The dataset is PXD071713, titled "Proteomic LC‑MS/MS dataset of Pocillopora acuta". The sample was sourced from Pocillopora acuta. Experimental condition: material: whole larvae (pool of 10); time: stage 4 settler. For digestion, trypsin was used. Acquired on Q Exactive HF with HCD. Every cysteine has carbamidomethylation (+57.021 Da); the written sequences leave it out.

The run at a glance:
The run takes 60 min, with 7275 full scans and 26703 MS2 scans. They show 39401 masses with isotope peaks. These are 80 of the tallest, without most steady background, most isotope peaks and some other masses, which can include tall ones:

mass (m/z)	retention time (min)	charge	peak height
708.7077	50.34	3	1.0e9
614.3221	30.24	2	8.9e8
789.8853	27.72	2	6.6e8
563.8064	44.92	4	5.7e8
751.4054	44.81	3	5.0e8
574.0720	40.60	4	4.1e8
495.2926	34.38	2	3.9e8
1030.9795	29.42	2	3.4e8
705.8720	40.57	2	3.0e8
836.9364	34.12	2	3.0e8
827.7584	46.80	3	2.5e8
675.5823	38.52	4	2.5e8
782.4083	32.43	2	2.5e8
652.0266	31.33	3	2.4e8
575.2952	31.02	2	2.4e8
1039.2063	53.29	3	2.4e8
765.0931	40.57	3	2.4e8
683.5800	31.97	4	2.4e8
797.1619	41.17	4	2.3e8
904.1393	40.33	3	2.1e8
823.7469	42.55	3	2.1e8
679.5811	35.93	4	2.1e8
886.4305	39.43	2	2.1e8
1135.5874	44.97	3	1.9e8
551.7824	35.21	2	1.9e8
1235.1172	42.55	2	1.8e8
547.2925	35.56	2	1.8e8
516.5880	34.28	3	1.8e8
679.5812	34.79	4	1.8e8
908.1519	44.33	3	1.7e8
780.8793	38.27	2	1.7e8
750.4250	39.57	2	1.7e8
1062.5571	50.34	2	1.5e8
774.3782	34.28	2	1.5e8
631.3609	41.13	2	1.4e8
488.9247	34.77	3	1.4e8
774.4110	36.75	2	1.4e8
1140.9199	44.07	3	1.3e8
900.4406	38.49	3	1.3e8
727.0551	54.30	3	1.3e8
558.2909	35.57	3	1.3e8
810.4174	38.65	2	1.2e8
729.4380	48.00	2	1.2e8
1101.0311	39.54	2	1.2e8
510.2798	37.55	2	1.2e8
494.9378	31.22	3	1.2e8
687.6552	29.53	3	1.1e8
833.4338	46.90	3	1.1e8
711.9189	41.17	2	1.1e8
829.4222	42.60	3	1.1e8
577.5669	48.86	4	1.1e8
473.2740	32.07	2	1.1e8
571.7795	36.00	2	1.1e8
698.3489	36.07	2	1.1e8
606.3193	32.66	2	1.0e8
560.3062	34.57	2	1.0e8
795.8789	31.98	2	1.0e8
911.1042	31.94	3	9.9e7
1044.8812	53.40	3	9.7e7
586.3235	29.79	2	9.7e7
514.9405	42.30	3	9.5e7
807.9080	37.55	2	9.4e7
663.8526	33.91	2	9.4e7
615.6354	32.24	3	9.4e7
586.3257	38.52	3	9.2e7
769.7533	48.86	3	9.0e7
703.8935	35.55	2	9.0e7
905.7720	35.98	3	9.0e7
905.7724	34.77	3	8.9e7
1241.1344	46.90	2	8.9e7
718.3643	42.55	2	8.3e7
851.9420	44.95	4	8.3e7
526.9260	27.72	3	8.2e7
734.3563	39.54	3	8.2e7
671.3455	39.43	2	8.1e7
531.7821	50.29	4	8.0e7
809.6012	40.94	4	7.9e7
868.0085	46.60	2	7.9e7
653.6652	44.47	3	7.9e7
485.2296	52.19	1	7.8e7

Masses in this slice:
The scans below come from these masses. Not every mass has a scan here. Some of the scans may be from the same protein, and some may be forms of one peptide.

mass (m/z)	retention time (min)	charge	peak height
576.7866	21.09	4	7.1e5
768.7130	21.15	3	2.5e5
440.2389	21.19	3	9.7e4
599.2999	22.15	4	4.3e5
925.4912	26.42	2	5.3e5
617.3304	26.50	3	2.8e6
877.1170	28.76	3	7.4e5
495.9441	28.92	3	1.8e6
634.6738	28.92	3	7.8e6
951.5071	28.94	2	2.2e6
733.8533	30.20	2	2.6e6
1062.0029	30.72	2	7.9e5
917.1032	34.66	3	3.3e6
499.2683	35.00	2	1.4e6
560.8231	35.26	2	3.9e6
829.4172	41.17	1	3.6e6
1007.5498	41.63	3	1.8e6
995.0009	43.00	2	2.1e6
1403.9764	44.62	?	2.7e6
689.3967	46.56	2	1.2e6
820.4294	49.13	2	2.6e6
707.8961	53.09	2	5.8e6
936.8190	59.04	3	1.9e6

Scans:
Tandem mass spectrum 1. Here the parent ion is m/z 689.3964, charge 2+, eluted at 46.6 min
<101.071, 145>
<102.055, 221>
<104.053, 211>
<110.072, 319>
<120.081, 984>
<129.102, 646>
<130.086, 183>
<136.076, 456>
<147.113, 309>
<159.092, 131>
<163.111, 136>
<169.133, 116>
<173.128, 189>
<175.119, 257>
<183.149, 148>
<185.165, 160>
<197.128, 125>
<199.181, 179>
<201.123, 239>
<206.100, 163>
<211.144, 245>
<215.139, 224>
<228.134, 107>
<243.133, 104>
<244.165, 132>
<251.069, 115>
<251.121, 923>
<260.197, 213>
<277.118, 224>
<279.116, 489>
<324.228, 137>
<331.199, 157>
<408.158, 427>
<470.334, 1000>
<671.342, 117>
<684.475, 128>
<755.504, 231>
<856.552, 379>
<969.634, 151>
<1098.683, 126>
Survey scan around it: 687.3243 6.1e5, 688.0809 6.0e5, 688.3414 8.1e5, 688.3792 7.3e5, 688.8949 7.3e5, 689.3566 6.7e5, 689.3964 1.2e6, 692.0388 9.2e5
Fragment assignments: 147.113 y1, 260.197 y2, 470.334 y4, 755.504 y7, 856.552 y8, 969.634 y9, 1098.683 y10, 279.116 b2, 408.158 b3, 129.102 y1-H2O, 130.086 y1-NH3, 251.121 a2, 183.149 internal IP-CO, 197.128 internal LT-H2O, 211.144 internal IP, 215.139 internal LT, 243.133 internal EL, 277.118 internal FE, 324.228 internal IPI, 102.055 imm. E, 104.053 imm. M, 120.081 imm. F
Sequence: MFELTATIPIIK with an M+1 precursor
How sure: 99%
From: C2 domain-containing protein (pdam_00016054, A0A3M6UQ38, Pocillopora damicornis)

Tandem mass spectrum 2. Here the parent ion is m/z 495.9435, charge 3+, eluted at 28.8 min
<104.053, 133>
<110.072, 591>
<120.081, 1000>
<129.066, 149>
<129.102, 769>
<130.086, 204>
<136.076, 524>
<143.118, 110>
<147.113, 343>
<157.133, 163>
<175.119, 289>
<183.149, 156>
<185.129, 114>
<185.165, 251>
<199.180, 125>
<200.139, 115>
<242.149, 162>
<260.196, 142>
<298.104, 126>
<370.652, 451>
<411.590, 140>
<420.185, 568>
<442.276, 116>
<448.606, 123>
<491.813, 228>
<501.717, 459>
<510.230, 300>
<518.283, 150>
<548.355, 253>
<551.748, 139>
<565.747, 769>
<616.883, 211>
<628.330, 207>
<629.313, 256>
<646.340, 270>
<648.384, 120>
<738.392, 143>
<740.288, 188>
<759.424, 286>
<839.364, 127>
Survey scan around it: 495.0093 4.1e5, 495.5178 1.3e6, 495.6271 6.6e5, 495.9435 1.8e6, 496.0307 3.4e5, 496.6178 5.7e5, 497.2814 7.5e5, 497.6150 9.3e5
Fragment assignments: 147.113 y1, 260.196 y2, 518.283 y4, 646.340 y5, 759.424 y6, 628.330 b5, 129.102 y1-H2O, 130.086 y1-NH3, 629.313 y5-NH3
Sequence: EKEIQVLQEELK
How sure: 99%
From: Annexin (PMEA_00013081, A0AAU9WXR4, Pocillopora meandrina)

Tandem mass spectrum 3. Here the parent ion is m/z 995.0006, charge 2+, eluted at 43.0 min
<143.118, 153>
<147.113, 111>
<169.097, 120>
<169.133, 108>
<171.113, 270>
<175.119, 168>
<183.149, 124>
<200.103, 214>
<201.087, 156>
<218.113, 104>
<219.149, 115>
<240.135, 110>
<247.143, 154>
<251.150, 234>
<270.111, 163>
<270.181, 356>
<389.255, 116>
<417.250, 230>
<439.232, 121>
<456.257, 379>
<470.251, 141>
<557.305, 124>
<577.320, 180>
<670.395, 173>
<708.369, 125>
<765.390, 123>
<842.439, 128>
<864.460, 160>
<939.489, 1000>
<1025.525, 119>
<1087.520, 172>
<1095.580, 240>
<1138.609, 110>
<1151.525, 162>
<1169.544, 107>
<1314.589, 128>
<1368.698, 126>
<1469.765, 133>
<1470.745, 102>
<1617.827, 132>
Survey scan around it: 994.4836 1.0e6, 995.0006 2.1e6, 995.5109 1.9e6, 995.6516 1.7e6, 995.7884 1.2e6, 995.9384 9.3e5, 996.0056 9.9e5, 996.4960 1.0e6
Fragment assignments: 175.119 y1, 1025.525 y9, 1138.609 y10, 1368.698 y12, 169.097 b2
Sequence: APGFFTTELETGYIVTSR
How sure: 90%
From: Laminin subunit alpha (pdam_00003709, A0A3M6UEK2, Pocillopora damicornis)

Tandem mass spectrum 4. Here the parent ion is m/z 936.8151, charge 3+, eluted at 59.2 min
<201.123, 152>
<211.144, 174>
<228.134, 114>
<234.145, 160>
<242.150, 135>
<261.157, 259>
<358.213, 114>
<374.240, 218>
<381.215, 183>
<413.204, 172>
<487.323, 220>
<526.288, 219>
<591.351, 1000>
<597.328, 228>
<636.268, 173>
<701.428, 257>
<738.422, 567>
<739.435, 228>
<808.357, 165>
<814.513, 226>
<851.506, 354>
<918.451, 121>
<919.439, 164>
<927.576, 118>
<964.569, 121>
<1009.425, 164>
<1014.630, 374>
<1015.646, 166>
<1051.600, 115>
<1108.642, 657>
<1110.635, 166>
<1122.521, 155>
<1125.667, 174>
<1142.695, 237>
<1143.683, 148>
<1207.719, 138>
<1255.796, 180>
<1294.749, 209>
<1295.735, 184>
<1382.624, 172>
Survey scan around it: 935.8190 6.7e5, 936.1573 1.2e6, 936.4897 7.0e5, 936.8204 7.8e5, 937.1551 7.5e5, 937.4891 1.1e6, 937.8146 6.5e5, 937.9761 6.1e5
Fragment assignments: 261.157 y2, 374.240 y3, 487.323 y4, 701.428 y6, 814.513 y7, 927.576 y8, 1014.630 y9, 1142.695 y10, 636.268 b5, 808.357 b7, 1009.425 b9, 1122.521 b10, 1125.667 y10-NH3
Sequence: LM(+15.99)EM(+15.99)VTASNLNSTEIQSLIDVLLNK
How sure: 99%
From: Annexin (PMEA_00013081, A0AAU9WXR4, Pocillopora meandrina)

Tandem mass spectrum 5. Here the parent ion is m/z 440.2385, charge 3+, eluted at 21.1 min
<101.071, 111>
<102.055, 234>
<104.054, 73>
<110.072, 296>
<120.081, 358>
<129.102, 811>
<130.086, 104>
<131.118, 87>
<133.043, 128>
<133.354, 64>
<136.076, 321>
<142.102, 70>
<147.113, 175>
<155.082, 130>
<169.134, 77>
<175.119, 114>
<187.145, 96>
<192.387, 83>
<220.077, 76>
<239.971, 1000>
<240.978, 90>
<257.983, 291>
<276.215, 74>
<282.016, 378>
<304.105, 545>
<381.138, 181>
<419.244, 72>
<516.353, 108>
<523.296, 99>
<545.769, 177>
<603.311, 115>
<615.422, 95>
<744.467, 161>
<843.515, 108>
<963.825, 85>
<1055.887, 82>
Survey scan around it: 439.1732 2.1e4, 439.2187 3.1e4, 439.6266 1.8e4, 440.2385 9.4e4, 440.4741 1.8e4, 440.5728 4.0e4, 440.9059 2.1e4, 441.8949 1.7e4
Fragment assignments: 147.113 y1, 516.353 y4, 615.422 y5, 744.467 y6, 843.515 y7, 523.296 y9^2, 603.311 y10^2, 129.102 y1-H2O, 130.086 y1-NH3, 101.071 imm. Q, 102.055 imm. E, 133.043 imm. C(cam)
Sequence: ICSDVEVQLKK
How sure: 90%
From: Annexin (PMEA_00013081, A0AAU9WXR4, Pocillopora meandrina)

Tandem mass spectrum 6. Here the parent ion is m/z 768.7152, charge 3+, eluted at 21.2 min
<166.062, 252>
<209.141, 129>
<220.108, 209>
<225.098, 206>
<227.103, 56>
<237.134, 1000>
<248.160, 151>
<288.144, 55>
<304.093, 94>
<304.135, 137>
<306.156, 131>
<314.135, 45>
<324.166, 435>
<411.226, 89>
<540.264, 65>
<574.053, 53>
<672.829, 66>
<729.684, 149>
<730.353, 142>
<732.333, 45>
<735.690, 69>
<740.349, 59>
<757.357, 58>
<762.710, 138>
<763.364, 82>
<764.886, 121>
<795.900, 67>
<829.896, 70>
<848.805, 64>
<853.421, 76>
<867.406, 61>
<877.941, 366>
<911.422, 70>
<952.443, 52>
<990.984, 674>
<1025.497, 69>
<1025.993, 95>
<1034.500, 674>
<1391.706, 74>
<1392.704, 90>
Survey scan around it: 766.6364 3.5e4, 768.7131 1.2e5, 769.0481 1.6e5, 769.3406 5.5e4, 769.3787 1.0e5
Fragment assignments: 248.160 y2, 411.226 y3, 540.264 y4, 740.349 y6, 853.421 y7, 1025.497 y9, 1391.706 y12, 764.886 y13^2, 877.941 y15^2, 990.984 y17^2, 1034.500 y18^2, 735.690 y19^3, 237.134 b2, 324.166 b3, 1025.993 y18-NH3^2, 306.156 b3-H2O, 209.141 a2, 762.710 p-H2O^3, 225.098 internal HS, 227.103 internal PE, 314.135 internal SPE, 1392.704 y12 13C
Sequence: VHSPEPEHPLRGDLAEEYTK
How sure: 99%
From: E2 ubiquitin-conjugating enzyme (pdam_00010252, A0A3M6TAW9, Pocillopora damicornis)

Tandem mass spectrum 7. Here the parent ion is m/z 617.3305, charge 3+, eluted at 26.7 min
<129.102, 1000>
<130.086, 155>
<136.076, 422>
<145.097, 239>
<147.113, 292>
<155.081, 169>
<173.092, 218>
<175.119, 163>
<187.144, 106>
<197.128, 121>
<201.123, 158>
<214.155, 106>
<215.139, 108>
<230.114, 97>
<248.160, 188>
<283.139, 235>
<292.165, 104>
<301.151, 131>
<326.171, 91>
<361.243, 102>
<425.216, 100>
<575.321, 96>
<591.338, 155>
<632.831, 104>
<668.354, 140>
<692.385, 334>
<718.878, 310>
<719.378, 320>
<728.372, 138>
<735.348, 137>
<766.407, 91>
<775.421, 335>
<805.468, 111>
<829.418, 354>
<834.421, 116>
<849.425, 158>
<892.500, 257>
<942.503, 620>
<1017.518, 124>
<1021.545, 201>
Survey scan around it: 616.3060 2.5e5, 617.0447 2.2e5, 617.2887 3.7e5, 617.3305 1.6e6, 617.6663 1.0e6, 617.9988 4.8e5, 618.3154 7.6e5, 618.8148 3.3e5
Fragment assignments: 147.113 y1, 248.160 y2, 361.243 y3, 591.338 y5, 692.385 y6, 805.468 y7, 892.500 y8, 1021.545 y9, 575.321 y10^2, 632.831 y11^2, 668.354 y12^2, 718.878 y13^2, 775.421 y14^2, 173.092 b2, 301.151 b3, 129.102 y1-H2O, 130.086 y1-NH3, 766.407 y14-H2O^2, 155.081 b2-H2O, 283.139 b3-H2O, 145.097 a2, 187.144 internal LT-CO, 197.128 internal LT-H2O, 201.123 internal SL, 215.139 internal LT, 230.114 internal TQ, 719.378 y13^2 13C
Sequence: ATQLTADKESLTTELTK
How sure: 99%
From: Annexin (PMEA_00013081, A0AAU9WXR4, Pocillopora meandrina)

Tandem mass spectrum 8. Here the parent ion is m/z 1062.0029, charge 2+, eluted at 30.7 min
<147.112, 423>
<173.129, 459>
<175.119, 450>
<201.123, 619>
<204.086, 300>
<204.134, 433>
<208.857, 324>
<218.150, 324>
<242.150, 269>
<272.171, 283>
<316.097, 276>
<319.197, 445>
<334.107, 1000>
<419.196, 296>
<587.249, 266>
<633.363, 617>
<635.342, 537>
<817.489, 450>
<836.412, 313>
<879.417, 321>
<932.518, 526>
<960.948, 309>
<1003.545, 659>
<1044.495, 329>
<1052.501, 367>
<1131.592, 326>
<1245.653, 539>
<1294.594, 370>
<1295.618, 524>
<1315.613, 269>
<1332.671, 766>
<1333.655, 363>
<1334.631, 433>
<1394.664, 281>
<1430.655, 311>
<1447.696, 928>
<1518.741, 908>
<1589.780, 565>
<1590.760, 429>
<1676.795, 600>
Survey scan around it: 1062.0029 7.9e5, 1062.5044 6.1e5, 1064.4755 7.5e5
Fragment assignments: 147.112 y1, 218.150 y2, 319.197 y3, 633.363 y6, 817.489 y8, 932.518 y9, 1003.545 y10, 1131.592 y11, 1245.653 y12, 1332.671 y13, 1447.696 y14, 1518.741 y15, 1589.780 y16, 1676.795 y17, 334.107 b3, 201.123 y2-NH3, 1430.655 y14-NH3, 316.097 b3-H2O, 587.249 b6-H2O
Sequence: MSDLSAADSNQADALNSLTAK
How sure: 99%
From: Annexin (PMEA_00013081, A0AAU9WXR4, Pocillopora meandrina)

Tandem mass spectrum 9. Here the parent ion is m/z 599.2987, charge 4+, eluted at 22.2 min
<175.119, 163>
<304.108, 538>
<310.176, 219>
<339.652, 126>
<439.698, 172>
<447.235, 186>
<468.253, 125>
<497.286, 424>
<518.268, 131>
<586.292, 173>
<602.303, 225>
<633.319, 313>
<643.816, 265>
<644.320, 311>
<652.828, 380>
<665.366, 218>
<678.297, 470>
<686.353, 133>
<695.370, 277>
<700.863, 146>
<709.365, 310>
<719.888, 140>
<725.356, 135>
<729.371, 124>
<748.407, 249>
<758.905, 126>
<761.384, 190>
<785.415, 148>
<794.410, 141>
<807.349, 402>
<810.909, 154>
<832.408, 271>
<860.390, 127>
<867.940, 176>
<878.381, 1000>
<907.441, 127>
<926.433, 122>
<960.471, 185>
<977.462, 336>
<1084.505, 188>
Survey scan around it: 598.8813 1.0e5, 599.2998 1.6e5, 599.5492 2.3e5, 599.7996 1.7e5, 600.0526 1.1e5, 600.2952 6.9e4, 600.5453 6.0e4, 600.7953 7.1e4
Fragment assignments: 310.176 y2, 447.235 y3, 518.268 y4, 678.297 y5, 339.652 y5^2, 807.349 y6, 878.381 y7, 439.698 y7^2, 977.462 y8, 633.319 b5, 761.384 b6, 832.408 b7, 960.471 b8, 602.303 b10^2, 652.828 b11^2, 709.365 b12^2, 758.905 b13^2, 794.410 b14^2, 643.816 b11-H2O^2, 644.320 b11-NH3^2, 700.863 b12-NH3^2, 785.415 b14-H2O^2
Sequence: KFEEVQAQKDTLVAECAHYK
How sure: 99%
From: Annexin (PMEA_00013081, A0AAU9WXR4, Pocillopora meandrina)

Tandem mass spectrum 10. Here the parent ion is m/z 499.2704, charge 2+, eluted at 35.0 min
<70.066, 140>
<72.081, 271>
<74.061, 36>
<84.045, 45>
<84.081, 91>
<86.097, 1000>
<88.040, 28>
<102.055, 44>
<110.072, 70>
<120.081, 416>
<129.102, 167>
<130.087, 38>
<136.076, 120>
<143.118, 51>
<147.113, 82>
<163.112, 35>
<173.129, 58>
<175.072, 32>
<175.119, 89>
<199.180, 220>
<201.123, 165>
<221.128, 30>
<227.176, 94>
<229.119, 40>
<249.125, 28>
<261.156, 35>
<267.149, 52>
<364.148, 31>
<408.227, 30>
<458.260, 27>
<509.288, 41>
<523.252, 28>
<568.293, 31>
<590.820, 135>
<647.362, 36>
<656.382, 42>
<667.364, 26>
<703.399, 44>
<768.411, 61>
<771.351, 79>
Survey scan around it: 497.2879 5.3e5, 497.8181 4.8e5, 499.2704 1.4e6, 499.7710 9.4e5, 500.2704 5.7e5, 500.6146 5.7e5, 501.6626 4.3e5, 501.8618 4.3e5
Fragment assignments: 147.113 y1, 261.156 y2, 408.227 y3, 523.252 y4, 227.176 b2, 129.102 y1-H2O, 130.087 y1-NH3, 199.180 a2, 221.128 internal TF-CO, 249.125 internal TF, 364.148 internal TFD, 74.061 imm. T, 84.081 imm. K-NH3, 86.097 imm. L/I, 88.040 imm. D, 120.081 imm. F
Sequence: ILTFDFNK
How sure: 99%
From: Paraoxonase (pdam_00003966, A0A3M6TE63, Pocillopora damicornis)

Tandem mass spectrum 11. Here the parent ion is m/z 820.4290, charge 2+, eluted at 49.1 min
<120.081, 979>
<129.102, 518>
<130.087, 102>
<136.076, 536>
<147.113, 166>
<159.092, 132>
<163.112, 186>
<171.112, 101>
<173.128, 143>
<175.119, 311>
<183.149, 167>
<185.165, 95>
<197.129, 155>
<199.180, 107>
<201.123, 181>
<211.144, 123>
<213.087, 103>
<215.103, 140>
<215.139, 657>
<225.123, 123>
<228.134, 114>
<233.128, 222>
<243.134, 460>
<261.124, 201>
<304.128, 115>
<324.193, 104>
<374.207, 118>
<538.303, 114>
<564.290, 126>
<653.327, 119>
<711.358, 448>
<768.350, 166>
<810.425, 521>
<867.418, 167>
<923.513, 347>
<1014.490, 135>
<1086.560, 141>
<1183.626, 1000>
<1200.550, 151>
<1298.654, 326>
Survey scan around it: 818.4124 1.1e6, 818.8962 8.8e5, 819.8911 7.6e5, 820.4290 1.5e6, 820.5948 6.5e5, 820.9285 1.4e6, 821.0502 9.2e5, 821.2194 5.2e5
Fragment assignments: 175.119 y1, 564.290 y5, 711.358 y6, 810.425 y7, 923.513 y8, 1183.626 y10, 1298.654 y11, 243.134 b2, 225.123 b2-H2O, 324.193 b3-H2O, 215.139 a2, 213.087 internal DP, 215.103 internal VD, 233.128 internal PY-CO, 261.124 internal PY, 374.207 internal PYL, 120.081 imm. F, 136.076 imm. Y
Sequence: ELVDPYLVFNFAGR
How sure: 99%
From: C2 domain-containing protein (pdam_00016054, A0A3M6UQ38, Pocillopora damicornis)

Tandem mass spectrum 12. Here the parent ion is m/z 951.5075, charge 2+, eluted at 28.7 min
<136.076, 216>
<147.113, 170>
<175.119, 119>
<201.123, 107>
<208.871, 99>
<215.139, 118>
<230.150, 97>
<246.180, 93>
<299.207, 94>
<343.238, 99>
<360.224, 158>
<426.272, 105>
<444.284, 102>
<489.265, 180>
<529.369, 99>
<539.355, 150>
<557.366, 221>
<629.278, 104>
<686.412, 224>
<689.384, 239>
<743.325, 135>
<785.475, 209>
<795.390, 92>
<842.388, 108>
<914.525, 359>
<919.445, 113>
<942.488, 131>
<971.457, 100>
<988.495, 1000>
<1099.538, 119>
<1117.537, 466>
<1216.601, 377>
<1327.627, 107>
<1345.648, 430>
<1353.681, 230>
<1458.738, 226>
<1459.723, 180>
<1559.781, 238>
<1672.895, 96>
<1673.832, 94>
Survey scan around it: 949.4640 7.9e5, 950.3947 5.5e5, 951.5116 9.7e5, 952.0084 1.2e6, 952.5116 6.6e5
Fragment assignments: 147.113 y1, 246.180 y2, 360.224 y3, 489.265 y4, 689.384 y6, 988.495 y9, 1117.537 y10, 1216.601 y11, 1345.648 y12, 1458.738 y13, 1559.781 y14, 230.150 b2, 343.238 b3, 444.284 b4, 557.366 b5, 686.412 b6, 785.475 b7, 914.525 b8, 971.457 y9-NH3, 1099.538 y10-H2O, 1327.627 y12-H2O, 426.272 b4-H2O, 539.355 b5-H2O, 529.369 a5, 942.488 p-H2O^2, 201.123 internal SI, 215.139 internal TI, 629.278 internal PSDSIE
Sequence: KTITLEVEPSDSIENVK
How sure: 99%
From: Ubiquitin-like domain-containing protein (PMEA_00022365, A0AAU9XE89, Pocillopora meandrina)

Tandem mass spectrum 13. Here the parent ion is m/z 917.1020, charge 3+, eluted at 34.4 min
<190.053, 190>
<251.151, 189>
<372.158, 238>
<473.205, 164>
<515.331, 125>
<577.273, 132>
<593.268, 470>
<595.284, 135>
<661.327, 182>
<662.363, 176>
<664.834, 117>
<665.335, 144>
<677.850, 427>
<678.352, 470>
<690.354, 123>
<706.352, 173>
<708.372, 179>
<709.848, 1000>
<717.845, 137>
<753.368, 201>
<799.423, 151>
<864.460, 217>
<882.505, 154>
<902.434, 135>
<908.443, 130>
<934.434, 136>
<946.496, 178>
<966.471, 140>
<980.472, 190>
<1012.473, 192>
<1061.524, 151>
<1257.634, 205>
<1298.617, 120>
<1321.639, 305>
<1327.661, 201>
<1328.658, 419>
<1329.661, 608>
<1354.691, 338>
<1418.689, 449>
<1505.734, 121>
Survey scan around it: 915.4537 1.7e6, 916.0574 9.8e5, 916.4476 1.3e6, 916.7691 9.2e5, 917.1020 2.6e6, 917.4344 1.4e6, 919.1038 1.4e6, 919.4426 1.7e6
Fragment assignments: 515.331 y4, 662.363 y5, 799.423 y6, 946.496 y7, 1061.524 y8, 1321.639 y10, 661.327 y10^2, 1418.689 y11, 709.848 y11^2, 1505.734 y12, 753.368 y12^2, 251.151 b2, 595.284 b5, 1257.634 y10-CH4SO, 1354.691 y11-CH4SO, 677.850 y11-CH4SO^2, 577.273 b5-H2O, 1012.473 b9-NH3, 473.205 internal PPYD, 678.352 y11-CH4SO^2 13C
Sequence: LHENTFGVMTNSPPYDFHM(+15.99)LNLR
How sure: 40%
Other possibilities: none of these (prob. 60%)

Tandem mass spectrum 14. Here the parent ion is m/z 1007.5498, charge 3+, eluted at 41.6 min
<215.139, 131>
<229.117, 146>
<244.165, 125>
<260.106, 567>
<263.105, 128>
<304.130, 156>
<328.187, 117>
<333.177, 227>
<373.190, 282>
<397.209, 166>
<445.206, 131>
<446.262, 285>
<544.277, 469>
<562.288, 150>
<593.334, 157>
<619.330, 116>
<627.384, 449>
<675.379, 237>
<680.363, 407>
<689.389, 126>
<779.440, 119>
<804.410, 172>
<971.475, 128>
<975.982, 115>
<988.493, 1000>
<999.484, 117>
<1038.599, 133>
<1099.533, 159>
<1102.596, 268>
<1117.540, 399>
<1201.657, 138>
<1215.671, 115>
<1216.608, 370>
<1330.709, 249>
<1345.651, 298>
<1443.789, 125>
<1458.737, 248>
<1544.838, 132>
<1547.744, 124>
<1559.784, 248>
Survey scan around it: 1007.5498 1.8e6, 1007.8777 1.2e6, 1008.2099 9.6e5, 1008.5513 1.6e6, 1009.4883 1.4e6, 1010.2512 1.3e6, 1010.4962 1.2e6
Compared with scan 12, the neutral mass is about 1118.63 Da heavier. Recurring here: scan 12's y6, y9, y10, y11, y12, y13 and y14.
Fragment assignments: 689.389 y6, 804.410 y7, 988.493 y9, 1117.540 y10, 1216.608 y11, 1345.651 y12, 1458.737 y13, 1559.784 y14, 1201.657 y22^2, 260.106 b2, 373.190 b3, 619.330 b5, 971.475 y9-NH3, 1099.533 y10-H2O, 1102.596 b10-NH3, 215.139 internal TL, 229.117 internal EV
Sequence: MQIFVKTLTGKTITLEVEPSDSIENVK
How sure: 90%
From: Ubiquitin-like domain-containing protein (PMEA_00022365, A0AAU9XE89, Pocillopora meandrina)

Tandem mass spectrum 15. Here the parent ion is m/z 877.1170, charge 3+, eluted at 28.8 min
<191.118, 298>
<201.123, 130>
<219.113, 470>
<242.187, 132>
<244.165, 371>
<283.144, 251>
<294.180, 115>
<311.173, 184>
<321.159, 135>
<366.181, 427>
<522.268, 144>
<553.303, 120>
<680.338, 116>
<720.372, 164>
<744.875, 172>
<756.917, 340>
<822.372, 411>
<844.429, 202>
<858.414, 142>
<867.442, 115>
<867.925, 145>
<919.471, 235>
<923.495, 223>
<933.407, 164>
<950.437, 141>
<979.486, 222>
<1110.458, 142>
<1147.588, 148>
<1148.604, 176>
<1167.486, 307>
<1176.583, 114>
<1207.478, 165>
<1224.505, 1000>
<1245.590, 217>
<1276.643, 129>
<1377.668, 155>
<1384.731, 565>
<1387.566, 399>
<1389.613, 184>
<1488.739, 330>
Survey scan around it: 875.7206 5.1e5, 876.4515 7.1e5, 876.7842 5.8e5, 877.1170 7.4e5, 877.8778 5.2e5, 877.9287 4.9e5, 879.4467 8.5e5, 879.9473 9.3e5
Fragment assignments: 244.165 y2, 923.495 y8, 1148.604 y10, 1488.739 y13, 744.875 y13^2, 979.486 y18^2, 311.173 b4-H2O, 553.303 b6-H2O, 680.338 internal PPNKQD
Sequence: GAVTIEVPDASVPDQPQPPNKQDPK with an M+2 precursor
How sure: 90%
From: Laminin subunit alpha (pdam_00003709, A0A3M6UEK2, Pocillopora damicornis)

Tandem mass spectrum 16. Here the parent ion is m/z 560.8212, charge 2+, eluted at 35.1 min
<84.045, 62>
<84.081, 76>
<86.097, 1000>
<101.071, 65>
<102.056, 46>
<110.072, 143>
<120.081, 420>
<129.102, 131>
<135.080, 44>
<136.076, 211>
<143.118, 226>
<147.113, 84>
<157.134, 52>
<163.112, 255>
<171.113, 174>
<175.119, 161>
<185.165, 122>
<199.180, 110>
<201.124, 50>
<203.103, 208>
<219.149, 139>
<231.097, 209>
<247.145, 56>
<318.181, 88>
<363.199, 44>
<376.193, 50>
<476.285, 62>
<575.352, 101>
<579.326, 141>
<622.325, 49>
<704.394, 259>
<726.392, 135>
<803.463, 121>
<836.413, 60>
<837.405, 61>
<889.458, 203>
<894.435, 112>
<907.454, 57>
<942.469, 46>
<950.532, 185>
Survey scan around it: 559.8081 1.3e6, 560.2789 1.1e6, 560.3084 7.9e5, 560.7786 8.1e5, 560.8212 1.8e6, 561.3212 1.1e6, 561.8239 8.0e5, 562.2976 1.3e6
Fragment assignments: 175.119 y1, 363.199 y3, 476.285 y4, 575.352 y5, 704.394 y6, 803.463 y7, 950.532 y8, 171.113 b2, 318.181 b3, 143.118 a2, 219.149 internal VF-CO, 247.145 internal VF, 84.045 imm. E-H2O, 86.097 imm. L/I, 102.056 imm. E, 120.081 imm. F
Sequence: AVFVEVLTSR
How sure: 99%
From: Annexin (PMEA_00013081, A0AAU9WXR4, Pocillopora meandrina)

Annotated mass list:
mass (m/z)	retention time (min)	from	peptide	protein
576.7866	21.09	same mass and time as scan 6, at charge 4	VHSPEPEHPLRGDLAEEYTK	E2 ubiquitin-conjugating enzyme (A0A3M6TAW9)
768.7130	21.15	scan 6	VHSPEPEHPLRGDLAEEYTK	E2 ubiquitin-conjugating enzyme (A0A3M6TAW9)
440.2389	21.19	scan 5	ICSDVEVQLKK	Annexin (A0AAU9WXR4)
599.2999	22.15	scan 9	KFEEVQAQKDTLVAECAHYK	Annexin (A0AAU9WXR4)
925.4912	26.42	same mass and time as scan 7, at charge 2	ATQLTADKESLTTELTK	Annexin (A0AAU9WXR4)
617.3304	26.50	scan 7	ATQLTADKESLTTELTK	Annexin (A0AAU9WXR4)
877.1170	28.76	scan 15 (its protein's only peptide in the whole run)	GAVTIEVPDASVPDQPQPPNKQDPK with an M+2 precursor	Laminin subunit alpha (A0A3M6UEK2) (rests on one peptide)
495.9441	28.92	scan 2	EKEIQVLQEELK	Annexin (A0AAU9WXR4)
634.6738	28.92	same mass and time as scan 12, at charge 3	KTITLEVEPSDSIENVK	Ubiquitin-like domain-containing protein (A0AAU9XE89)
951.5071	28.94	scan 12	KTITLEVEPSDSIENVK	Ubiquitin-like domain-containing protein (A0AAU9XE89)
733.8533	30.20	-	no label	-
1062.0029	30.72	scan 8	MSDLSAADSNQADALNSLTAK	Annexin (A0AAU9WXR4)
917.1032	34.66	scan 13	LHENTFGVMTNSPPYDFHM(+15.99)LNLR (only a guess)	-
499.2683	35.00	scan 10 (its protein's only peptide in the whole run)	ILTFDFNK	Paraoxonase (A0A3M6TE63) (rests on one peptide)
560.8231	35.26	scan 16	AVFVEVLTSR	Annexin (A0AAU9WXR4)
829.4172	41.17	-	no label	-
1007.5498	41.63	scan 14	MQIFVKTLTGKTITLEVEPSDSIENVK	Ubiquitin-like domain-containing protein (A0AAU9XE89)
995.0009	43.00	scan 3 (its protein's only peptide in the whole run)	APGFFTTELETGYIVTSR	Laminin subunit alpha (A0A3M6UEK2) (rests on one peptide)
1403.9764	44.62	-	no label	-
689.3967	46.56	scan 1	MFELTATIPIIK with an M+1 precursor	C2 domain-containing protein (A0A3M6UQ38)
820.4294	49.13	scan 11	ELVDPYLVFNFAGR	C2 domain-containing protein (A0A3M6UQ38)
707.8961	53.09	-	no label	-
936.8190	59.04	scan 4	LM(+15.99)EM(+15.99)VTASNLNSTEIQSLIDVLLNK	Annexin (A0AAU9WXR4)

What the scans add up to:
- Scans 1 and 11: 2 peptides of C2 domain-containing protein (pdam_00016054, A0A3M6UQ38, Pocillopora damicornis). These scans cover residues 455-468 and 1620-1631 of its 3558 residues.
- Scans 2, 4, 5, 7, 8, 9 and 16: 7 peptides of Annexin (PMEA_00013081, A0AAU9WXR4, Pocillopora meandrina). These scans cover residues 231-255, 389-405, 494-514, 528-538, 547-558, 805-824 and 1302-1311 of its 1426 residues.
- Scans 3 and 15: 2 peptides of Laminin subunit alpha (pdam_00003709, A0A3M6UEK2, Pocillopora damicornis). These scans cover residues 1000-1017 and 1179-1203 of its 3668 residues.
- Scans 12 and 14: 2 peptides of Ubiquitin-like domain-containing protein (PMEA_00022365, A0AAU9XE89, Pocillopora meandrina). These scans cover residues 1-27 of its 203 residues.